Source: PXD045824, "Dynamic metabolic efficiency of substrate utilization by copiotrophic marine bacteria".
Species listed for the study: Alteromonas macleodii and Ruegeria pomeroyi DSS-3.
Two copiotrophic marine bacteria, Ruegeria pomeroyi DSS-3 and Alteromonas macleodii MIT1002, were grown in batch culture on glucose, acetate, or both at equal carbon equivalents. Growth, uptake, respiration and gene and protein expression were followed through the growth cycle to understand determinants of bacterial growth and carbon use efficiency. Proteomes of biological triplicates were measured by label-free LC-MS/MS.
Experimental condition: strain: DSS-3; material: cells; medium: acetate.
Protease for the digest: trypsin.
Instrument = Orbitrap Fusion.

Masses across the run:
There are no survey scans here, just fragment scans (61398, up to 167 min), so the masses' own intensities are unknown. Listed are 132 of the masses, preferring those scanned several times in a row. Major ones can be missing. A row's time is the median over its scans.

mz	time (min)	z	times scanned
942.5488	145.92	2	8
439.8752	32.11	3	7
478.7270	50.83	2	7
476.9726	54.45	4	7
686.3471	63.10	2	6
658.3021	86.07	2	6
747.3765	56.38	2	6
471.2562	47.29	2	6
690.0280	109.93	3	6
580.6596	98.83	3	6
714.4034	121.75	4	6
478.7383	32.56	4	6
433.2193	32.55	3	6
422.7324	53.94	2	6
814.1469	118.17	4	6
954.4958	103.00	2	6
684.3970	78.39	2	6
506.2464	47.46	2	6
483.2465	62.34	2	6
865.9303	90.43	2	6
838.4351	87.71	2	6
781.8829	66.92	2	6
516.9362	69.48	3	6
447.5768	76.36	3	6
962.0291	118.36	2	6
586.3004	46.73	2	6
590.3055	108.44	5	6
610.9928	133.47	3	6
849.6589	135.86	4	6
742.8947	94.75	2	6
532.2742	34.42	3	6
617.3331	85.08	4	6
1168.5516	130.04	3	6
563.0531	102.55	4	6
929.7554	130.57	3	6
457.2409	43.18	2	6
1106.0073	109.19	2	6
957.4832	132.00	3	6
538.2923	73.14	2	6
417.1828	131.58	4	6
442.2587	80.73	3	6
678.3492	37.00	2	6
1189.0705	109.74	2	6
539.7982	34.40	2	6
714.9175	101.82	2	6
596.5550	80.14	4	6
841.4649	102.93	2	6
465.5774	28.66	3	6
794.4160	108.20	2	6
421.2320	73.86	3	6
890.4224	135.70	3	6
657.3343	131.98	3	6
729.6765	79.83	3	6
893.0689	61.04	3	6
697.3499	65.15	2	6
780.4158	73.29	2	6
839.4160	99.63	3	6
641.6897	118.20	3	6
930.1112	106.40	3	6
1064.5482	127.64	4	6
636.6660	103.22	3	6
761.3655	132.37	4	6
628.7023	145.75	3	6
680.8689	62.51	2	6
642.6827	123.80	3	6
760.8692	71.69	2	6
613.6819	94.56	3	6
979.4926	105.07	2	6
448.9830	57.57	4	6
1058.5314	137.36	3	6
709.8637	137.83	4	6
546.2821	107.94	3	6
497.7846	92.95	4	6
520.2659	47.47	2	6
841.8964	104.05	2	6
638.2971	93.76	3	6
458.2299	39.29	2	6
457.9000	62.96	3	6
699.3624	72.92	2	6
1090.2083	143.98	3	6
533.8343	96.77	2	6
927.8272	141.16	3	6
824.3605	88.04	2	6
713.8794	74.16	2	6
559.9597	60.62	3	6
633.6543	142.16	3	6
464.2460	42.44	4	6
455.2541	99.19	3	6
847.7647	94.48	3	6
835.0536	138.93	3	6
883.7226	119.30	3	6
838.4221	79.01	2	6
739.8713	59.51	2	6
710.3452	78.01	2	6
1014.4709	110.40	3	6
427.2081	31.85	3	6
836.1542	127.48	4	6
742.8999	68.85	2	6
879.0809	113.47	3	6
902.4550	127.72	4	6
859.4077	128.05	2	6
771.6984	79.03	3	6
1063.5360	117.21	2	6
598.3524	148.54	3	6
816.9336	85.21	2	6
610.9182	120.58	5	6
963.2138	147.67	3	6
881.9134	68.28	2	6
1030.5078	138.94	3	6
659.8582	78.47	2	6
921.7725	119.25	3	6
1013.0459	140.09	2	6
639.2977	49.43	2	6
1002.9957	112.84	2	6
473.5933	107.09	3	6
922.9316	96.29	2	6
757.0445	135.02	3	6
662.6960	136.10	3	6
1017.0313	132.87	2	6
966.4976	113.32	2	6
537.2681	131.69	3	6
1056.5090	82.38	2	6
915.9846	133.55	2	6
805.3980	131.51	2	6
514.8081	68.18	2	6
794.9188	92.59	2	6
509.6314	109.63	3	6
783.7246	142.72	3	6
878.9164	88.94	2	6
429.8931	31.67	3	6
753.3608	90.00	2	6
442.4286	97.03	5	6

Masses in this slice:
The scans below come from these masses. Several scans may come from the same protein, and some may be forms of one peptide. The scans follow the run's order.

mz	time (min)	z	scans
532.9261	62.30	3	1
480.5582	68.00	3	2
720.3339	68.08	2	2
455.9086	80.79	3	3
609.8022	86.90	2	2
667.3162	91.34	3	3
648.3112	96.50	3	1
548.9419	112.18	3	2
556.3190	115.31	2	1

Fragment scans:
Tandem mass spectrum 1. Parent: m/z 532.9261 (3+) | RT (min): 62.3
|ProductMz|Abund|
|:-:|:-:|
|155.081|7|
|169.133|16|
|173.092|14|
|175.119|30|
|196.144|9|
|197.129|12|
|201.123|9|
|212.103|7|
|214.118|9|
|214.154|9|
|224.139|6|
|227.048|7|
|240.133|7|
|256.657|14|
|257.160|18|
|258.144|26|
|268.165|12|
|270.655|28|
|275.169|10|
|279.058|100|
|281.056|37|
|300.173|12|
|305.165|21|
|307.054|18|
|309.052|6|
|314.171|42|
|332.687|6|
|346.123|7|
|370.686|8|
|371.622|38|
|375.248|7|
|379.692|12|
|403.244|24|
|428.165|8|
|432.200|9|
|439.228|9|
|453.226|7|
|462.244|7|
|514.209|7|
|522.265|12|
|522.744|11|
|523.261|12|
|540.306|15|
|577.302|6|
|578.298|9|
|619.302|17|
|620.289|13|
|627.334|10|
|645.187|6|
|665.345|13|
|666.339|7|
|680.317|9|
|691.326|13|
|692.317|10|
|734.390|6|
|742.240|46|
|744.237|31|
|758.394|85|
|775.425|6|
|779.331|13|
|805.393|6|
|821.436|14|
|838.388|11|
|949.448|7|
Leading candidate: RVFHSMFATEDQK as its M+1 isotope (confidence 99%)
Interpreted peaks: 314.17 is b5++ | 270.66 is b4++ | 258.14 is y2-NH3 | 403.24 is b3 | 305.17 is b5-H2O++ | 257.16 is y2-H2O | 540.31 is b4 | 691.33 is y6 | 620.29 is y5 | 379.69 is b6++ | 838.39 is y7 | 275.17 is y2 | 627.33 is b5 | 370.69 is b6-H2O++ | 375.25 is a3 | 346.12 is internal-TED | 453.23 is b7++

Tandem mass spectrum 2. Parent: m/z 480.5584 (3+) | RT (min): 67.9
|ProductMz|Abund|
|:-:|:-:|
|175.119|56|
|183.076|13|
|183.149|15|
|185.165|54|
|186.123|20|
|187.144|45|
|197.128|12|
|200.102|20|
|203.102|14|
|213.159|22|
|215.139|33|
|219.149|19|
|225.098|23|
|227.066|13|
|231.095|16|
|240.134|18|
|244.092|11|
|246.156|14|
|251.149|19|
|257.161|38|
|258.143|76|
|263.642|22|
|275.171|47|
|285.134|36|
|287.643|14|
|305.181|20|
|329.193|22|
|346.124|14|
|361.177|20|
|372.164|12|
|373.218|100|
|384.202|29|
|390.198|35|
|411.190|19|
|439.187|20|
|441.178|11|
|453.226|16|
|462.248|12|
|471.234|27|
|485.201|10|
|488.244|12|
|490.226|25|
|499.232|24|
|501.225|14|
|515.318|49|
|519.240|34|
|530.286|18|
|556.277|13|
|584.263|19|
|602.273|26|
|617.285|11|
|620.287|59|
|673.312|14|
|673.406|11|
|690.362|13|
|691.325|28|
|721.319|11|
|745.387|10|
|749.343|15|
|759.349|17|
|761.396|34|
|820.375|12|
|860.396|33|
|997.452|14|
Leading candidate: VFHSMFATEDQK (confidence 99%)
Interpreted peaks: 258.14 is y2-NH3 | 620.29 is y5 | 275.17 is y2 | 257.16 is y2-H2O | 390.20 is y3 | 519.24 is y4 | 384.20 is b3 | 691.33 is y6 | 471.23 is b4 | 602.27 is b5 | 584.26 is b5-H2O | 219.15 is a2 | 411.19 is y7-NH3++ | 453.23 is b4-H2O | 749.34 is b6 | 673.31 is y6-H2O | 501.23 is y4-H2O | 346.12 is internal-TED | 372.16 is internal-FHS | 820.38 is b7
Probably co-isolated: LTILHTNDFHAR (3+), giving 175.12 is y1 | 215.14 is b2 | 246.16 is y2 | 530.29 is y4 | 759.35 is y6 | 860.40 is y7 | 997.45 is y8

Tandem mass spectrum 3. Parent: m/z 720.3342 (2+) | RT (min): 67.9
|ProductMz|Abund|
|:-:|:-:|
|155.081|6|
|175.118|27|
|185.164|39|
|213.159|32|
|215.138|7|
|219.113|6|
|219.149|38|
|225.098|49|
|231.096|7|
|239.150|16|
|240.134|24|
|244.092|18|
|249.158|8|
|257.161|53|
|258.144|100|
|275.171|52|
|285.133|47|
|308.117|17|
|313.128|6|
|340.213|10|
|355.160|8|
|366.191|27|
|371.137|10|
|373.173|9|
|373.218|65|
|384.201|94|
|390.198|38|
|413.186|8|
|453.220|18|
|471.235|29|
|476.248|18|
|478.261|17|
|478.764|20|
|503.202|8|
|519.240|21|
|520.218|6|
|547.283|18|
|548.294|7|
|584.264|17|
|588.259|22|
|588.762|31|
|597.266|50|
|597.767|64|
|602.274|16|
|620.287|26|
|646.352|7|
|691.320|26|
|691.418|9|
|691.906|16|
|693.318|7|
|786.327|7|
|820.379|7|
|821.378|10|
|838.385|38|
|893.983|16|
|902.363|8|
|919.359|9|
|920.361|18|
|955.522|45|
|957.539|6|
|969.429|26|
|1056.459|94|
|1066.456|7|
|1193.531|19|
The same neutral mass as scan 2, at another charge and at about the same time. Shared peaks include scan 2's b4, b5, b7, y2, y3, y4, y5 and y6.
Leading candidate: VFHSMFATEDQK (confidence 99%)
Interpreted peaks: 258.14 is y2-NH3 | 1056.46 is y9 | 384.20 is b3 | 597.77 is y10++ M+1 | 257.16 is y2-H2O | 275.17 is y2 | 597.27 is y10++ | 225.10 is internal-HS | 285.13 is internal-FH | 219.15 is a2 | 838.39 is y7 | 390.20 is y3 | 588.76 is y10-H2O++ M+1 | 471.24 is b4 | 366.19 is b3-H2O | 620.29 is y5 | 691.32 is y6 | 969.43 is y8 | 588.26 is y10-H2O++ | 519.24 is y4 | 1193.53 is y10 | 453.22 is b4-H2O | 244.09 is internal-DQ | 584.26 is b5-H2O | 602.27 is b5 | 821.38 is y7-NH3 | 373.17 is y3-NH3 | 503.20 is internal-FHSM | 820.38 is b7 | 231.10 is internal-TE | 520.22 is y9-NH3++ | 219.11 is internal-FA

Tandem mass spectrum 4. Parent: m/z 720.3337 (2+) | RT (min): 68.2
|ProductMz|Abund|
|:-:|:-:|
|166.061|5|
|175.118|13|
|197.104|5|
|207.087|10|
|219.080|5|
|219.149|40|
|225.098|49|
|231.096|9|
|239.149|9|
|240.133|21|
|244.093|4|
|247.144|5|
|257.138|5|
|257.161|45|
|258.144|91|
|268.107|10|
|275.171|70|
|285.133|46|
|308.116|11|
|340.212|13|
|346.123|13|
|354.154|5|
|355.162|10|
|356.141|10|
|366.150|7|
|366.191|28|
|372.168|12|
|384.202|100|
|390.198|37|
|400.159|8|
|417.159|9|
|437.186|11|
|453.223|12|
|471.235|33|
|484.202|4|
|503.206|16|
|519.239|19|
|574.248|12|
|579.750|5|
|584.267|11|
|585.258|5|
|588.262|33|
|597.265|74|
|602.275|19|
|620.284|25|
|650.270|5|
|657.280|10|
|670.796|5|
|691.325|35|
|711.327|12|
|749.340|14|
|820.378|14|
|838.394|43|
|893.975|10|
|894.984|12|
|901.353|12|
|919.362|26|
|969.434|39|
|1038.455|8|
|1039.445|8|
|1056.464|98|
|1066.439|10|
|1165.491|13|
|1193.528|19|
Same neutral mass as scan 2, at another charge and at about the same time. The peaks in common include scan 2's b5, b6, b7, y2, y3, y4, y5 and y6.
Leading candidate: VFHSMFATEDQK (confidence 99%)
Interpreted peaks: 384.20 is b3 | 1056.46 is y9 | 258.14 is y2-NH3 | 597.27 is y10++ | 275.17 is y2 | 225.10 is internal-HS | 285.13 is internal-FH | 257.16 is y2-H2O | 838.39 is y7 | 219.15 is a2 | 969.43 is y8 | 390.20 is y3 | 691.33 is y6 | 471.24 is b4 | 588.26 is y10-H2O++ | 366.19 is b3-H2O | 620.28 is y5 | 519.24 is y4 | 602.28 is b5 | 1193.53 is y10 | 503.21 is internal-FHSM | 820.38 is b7 | 749.34 is b6 | 346.12 is internal-TED | 1165.49 is b10 | 453.22 is b4-H2O | 372.17 is internal-FHS | 574.25 is b10-H2O++ | 711.33 is precursor-H2O++ | 584.27 is b5-H2O | 437.19 is internal-SMFA | 207.09 is internal-HS-H2O | 231.10 is internal-TE | 417.16 is internal-ATED | 1039.45 is y9-NH3 | 1038.46 is y9-H2O | 366.15 is internal-SMF | 247.14 is b2 | 257.14 is internal-FH-CO | 670.80 is y11++ | 354.15 is internal-FHS-H2O | 219.08 is internal-SM | 197.10 is internal-HS-CO | 244.09 is internal-DQ

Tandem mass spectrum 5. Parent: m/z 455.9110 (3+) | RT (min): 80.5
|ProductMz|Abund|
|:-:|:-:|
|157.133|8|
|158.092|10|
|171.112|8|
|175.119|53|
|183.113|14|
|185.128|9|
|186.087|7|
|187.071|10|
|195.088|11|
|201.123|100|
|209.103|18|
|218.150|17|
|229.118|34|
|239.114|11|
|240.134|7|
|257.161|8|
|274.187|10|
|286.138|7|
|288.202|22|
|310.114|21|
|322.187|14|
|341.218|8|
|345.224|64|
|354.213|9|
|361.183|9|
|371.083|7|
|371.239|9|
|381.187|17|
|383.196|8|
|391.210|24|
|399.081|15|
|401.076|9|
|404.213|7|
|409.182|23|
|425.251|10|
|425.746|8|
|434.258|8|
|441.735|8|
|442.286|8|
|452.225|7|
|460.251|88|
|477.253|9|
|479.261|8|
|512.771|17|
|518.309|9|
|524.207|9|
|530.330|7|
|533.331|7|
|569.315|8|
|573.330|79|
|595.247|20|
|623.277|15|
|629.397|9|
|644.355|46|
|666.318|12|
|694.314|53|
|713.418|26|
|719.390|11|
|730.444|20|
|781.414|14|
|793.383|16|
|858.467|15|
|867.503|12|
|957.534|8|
Leading candidate: VDGHVDAVLDAVR (confidence 90%)
Interpreted peaks: 460.25 is y4 | 573.33 is y5 | 345.22 is y3 | 175.12 is y1 | 694.31 is b7 | 409.18 is b4 | 310.11 is internal-DGH | 381.19 is a4 | 793.38 is b8 | 623.28 is b6 | 858.47 is y8 | 666.32 is a7 | 158.09 is y1-NH3 | 274.19 is y2 | 257.16 is y2-NH3 | 957.53 is y9 | 286.14 is internal-VDA

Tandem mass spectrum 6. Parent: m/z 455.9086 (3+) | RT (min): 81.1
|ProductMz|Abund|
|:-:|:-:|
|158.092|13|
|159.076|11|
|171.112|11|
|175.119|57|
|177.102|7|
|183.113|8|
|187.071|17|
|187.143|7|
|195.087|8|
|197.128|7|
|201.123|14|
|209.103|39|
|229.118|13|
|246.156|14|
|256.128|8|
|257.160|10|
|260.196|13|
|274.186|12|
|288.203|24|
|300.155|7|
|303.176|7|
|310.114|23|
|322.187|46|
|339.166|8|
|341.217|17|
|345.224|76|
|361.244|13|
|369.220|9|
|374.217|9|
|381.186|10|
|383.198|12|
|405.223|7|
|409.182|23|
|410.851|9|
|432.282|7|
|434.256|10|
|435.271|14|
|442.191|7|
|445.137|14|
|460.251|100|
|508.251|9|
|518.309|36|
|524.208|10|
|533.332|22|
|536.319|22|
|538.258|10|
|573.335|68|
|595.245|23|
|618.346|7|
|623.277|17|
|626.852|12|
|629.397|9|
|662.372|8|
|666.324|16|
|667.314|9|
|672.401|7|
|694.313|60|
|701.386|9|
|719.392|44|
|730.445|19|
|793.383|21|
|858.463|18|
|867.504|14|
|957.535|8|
Same precursor as scan 5. Shared peaks include that scan's b8, y1, y2, y3, y4, y5, y8 and y9.
Leading candidate: VDGHVDAVLDAVR (confidence 99%)
Interpreted peaks: 460.25 is y4 | 345.22 is y3 | 573.34 is y5 | 694.31 is b7 | 175.12 is y1 | 310.11 is internal-DGH | 409.18 is b4 | 793.38 is b8 | 858.46 is y8 | 187.07 is internal-DA | 623.28 is b6 | 666.32 is a7 | 201.12 is internal-LD-CO | 229.12 is internal-LD | 158.09 is y1-NH3 | 274.19 is y2 | 171.11 is internal-AV | 159.08 is internal-DA-CO | 381.19 is a4 | 257.16 is y2-NH3 | 508.25 is b5 | 957.54 is y9 | 195.09 is internal-GH | 672.40 is y6 | 300.16 is internal-LDA
Probably co-isolated: AHLLTIGETATIK (3+), giving 209.10 is b2 | 260.20 is y2 | 322.19 is b3 | 361.24 is y3 | 432.28 is y4 | 435.27 is b4 | 533.33 is y5 | 536.32 is b5 | 662.37 is y6 | 719.39 is y7

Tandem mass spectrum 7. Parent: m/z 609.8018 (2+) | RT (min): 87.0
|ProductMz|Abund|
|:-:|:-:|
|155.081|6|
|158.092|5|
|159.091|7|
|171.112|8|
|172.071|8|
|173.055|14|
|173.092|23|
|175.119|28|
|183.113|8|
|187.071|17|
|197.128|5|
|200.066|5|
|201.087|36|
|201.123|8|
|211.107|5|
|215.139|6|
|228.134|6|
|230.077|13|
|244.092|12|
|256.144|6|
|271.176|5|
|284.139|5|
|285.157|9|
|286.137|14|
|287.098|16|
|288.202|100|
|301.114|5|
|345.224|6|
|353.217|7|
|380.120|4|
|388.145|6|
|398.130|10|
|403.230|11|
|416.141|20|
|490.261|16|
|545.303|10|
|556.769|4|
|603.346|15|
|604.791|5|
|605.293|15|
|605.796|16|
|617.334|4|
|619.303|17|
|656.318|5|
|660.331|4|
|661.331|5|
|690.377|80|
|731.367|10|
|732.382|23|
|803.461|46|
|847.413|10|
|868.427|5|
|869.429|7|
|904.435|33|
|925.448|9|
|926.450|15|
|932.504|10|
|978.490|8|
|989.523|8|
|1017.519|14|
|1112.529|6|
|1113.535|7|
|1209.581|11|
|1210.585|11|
Leading candidate: DGGGEISLSDLR (confidence 99%)
Interpreted peaks: 288.20 is y2 | 690.38 is y6 | 803.46 is y7 | 175.12 is y1 | 416.14 is b5 | 187.07 is internal-GE | 490.26 is y4 | 287.10 is b4 | 603.35 is y5 | 173.06 is b2 | 230.08 is b3 | 244.09 is internal-GGE | 403.23 is y3 | 932.50 is y8 | 398.13 is b5-H2O | 989.52 is y9 | 183.11 is internal-IS-H2O | 201.12 is internal-IS | 172.07 is internal-GGG | 388.15 is a5 | 301.11 is internal-GGGE | 271.18 is y2-NH3 | 158.09 is y1-NH3

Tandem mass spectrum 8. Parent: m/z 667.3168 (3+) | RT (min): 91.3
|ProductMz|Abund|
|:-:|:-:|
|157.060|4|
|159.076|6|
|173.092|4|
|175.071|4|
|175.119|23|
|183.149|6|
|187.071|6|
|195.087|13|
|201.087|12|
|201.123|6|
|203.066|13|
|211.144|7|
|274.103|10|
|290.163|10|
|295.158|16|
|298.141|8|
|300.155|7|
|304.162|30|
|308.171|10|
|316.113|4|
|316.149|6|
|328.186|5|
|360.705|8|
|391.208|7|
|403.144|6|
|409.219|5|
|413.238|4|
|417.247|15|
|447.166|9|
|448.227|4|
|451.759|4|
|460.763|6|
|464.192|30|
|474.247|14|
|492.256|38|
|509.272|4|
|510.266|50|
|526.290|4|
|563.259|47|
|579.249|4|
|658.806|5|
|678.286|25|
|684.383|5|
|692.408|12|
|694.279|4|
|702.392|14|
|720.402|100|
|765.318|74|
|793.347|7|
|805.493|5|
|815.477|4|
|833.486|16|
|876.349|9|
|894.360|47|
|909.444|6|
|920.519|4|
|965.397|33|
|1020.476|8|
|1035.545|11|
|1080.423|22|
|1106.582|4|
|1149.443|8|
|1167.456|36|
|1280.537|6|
Leading candidate: HGLTTPLLSDAESDVC[+57.0215]ER (confidence 99%)
Interpreted peaks: 720.40 is b7 | 765.32 is y6 | 510.27 is b5 | 563.26 is y4 | 894.36 is y7 | 492.26 is b5-H2O | 1167.46 is y10 | 965.40 is y8 | 304.16 is y2 | 464.19 is y3 | 678.29 is y5 | 175.12 is y1 | 1080.42 is y9 | 833.49 is b8 | 295.16 is b6-H2O++ | 417.25 is b8++ | 702.39 is b7-H2O | 195.09 is b2 | 203.07 is internal-SD | 201.09 is internal-AE | 692.41 is a7 | 1035.55 is b10 | 308.17 is b3 | 290.16 is b3-H2O | 274.10 is internal-SDA | 876.35 is y7-H2O | 447.17 is y3-NH3 | 360.71 is b7++ | 1149.44 is y10-H2O | 298.14 is internal-LSD-H2O | 211.14 is internal-PL | 391.21 is b4-H2O | 300.16 is internal-TTP | 183.15 is internal-PL-CO | 1280.54 is y11 | 159.08 is internal-DA-CO | 460.76 is b9++ | 316.15 is internal-LSD | 187.07 is internal-DA | 403.14 is internal-SDAE | 201.12 is internal-LS | 409.22 is b4 | 805.49 is a8 | 509.27 is b10-H2O++ | 173.09 is internal-AE-CO | 413.24 is internal-LTTP | 1106.58 is b11 | 815.48 is b8-H2O | 920.52 is b9 | 175.07 is internal-SD-CO | 451.76 is b9-H2O++ | 316.11 is internal-DAE

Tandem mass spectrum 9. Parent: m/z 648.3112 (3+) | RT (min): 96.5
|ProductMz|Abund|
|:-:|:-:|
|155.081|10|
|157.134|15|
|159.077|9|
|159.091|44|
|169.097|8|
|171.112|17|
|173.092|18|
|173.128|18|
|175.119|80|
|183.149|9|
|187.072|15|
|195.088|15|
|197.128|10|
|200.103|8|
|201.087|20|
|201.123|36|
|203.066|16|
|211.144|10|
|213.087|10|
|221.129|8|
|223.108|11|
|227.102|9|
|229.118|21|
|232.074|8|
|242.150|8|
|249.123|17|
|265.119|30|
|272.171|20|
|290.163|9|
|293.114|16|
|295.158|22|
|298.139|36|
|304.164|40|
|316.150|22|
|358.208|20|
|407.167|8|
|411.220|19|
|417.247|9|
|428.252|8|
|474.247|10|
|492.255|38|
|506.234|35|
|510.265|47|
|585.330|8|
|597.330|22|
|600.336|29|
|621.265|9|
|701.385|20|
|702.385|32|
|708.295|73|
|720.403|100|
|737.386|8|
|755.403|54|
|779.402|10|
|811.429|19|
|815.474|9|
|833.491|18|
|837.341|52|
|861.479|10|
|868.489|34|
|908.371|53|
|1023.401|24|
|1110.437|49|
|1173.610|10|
Compared with scan 8, this peptide measures about 57.02 Da lighter. Recurring here: that scan's b2, b5, b7, b8, b8++, y1 and y2. Moved by the same mass: scan 8's y3 to 407.17, y4 to 506.23, y5 to 621.27, y6 to 708.30, y7 to 837.34.
Leading candidate: HGLTTPLLSDAESDVCER (confidence 99%)
Interpreted peaks: 720.40 is b7 | 175.12 is y1 | 708.30 is y6 | 908.37 is y8 | 837.34 is y7 | 1110.44 is y10 | 510.27 is b5 | 304.16 is y2 | 492.26 is b5-H2O | 201.12 is internal-LS | 298.14 is internal-LSD-H2O | 506.23 is y4 | 702.39 is b7-H2O | 1023.40 is y9 | 295.16 is b6-H2O++ | 316.15 is internal-LSD | 201.09 is internal-AE | 833.49 is b8 | 173.09 is internal-AE-CO | 173.13 is internal-LS-CO | 171.11 is internal-GL | 203.07 is internal-SD | 195.09 is b2 | 187.07 is internal-DA | 211.14 is internal-PL | 183.15 is internal-PL-CO | 159.08 is internal-DA-CO | 621.27 is y5 | 815.47 is b8-H2O | 290.16 is b3-H2O | 417.25 is b8++ | 407.17 is y3

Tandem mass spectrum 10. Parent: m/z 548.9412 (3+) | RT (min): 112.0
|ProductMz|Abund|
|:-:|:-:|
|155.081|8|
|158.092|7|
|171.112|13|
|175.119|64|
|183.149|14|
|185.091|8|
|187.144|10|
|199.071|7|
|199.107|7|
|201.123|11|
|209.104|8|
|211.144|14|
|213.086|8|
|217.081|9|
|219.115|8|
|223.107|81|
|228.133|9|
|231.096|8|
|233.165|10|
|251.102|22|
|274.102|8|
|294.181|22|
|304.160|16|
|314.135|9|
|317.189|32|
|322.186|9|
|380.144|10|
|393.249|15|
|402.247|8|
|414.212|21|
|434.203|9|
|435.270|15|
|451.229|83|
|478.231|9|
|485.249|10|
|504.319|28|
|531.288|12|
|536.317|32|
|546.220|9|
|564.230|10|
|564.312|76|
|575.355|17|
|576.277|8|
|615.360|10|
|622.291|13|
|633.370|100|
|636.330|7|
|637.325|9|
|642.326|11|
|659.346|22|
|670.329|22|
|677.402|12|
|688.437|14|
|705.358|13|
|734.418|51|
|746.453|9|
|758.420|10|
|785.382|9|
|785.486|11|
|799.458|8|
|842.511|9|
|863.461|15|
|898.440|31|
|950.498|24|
Leading candidate: SYETTLSEGLLFER (confidence 99%)
Interpreted peaks: 451.23 is y3 | 223.11 is a2 | 564.31 is y4 | 175.12 is y1 | 734.42 is y6 | 950.50 is y8 | 251.10 is b2 | 304.16 is y2 | 863.46 is y7 | 677.40 is y5 | 564.23 is b5-H2O | 380.14 is b3 | 434.20 is y3-NH3 | 274.10 is internal-SEG | 158.09 is y1-NH3
Probably co-isolated: LYHAGQLDLPTLFR (3+), giving 322.19 is y2 | 414.21 is b3 | 435.27 is y3 | 485.25 is b4 | 536.32 is y4 | 633.37 is y5 | 670.33 is b6 | 746.45 is y6 | 898.44 is b8

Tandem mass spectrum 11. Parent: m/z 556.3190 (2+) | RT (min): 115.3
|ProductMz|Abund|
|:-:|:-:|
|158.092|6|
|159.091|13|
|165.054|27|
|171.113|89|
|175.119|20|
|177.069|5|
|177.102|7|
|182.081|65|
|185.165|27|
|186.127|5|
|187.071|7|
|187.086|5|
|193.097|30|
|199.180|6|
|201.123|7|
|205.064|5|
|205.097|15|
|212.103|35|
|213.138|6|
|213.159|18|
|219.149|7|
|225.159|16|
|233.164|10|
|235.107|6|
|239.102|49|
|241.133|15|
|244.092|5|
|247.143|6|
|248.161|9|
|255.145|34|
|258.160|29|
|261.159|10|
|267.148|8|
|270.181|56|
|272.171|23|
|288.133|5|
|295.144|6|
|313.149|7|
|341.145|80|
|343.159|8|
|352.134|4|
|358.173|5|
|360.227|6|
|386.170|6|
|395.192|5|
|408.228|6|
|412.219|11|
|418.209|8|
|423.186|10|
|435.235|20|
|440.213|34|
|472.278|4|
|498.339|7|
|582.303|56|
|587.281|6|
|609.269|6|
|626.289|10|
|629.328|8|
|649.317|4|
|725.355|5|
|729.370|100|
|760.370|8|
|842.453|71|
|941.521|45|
Leading candidate: AVVLFFYPR (confidence 99%)
Interpreted peaks: 729.37 is y5 | 171.11 is b2 | 842.45 is y6 | 582.30 is y4 | 270.18 is b3 | 941.52 is y7 | 255.15 is y2-NH3 | 185.17 is internal-VL-CO | 272.17 is y2 | 175.12 is y1 | 435.24 is y3 | 213.16 is internal-VL | 261.16 is internal-LF | 233.16 is internal-LF-CO | 267.15 is internal-FF-CO | 418.21 is y3-NH3 | 360.23 is internal-VLF | 295.14 is internal-FF | 408.23 is internal-LFF | 158.09 is y1-NH3

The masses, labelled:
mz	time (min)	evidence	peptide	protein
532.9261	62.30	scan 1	RVFHSMFATEDQK as its M+1 isotope	enoyl-CoA hydratase (Q5LWT8)
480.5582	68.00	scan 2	VFHSMFATEDQK	enoyl-CoA hydratase (Q5LWT8)
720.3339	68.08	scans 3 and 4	VFHSMFATEDQK	enoyl-CoA hydratase (Q5LWT8)
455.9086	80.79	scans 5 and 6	VDGHVDAVLDAVR	thioredoxin-dependent peroxiredoxin (Q5LRA1)
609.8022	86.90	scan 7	DGGGEISLSDLR	thioredoxin-dependent peroxiredoxin (Q5LRA1)
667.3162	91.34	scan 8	HGLTTPLLSDAESDVC[+57.0215]ER	thioredoxin-dependent peroxiredoxin (Q5LRA1)
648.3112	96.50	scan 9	HGLTTPLLSDAESDVCER	thioredoxin-dependent peroxiredoxin (Q5LRA1)
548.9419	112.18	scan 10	SYETTLSEGLLFER	enoyl-CoA hydratase (Q5LWT8)
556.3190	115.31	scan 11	AVVLFFYPR	thioredoxin-dependent peroxiredoxin (Q5LRA1)

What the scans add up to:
- Scans 1, 2, 3, 4 and 10: 3 peptides of enoyl-CoA hydratase (SPO0147, Q5LWT8). These scans cover residues 215-241 of its 258 residues.
- Scans 5, 6, 7, 8, 9 and 11: 4 peptides of thioredoxin-dependent peroxiredoxin (SPO2228, Q5LRA1). These scans cover residues 16-27, 30-38, 83-100 and 139-151 of its 153 residues.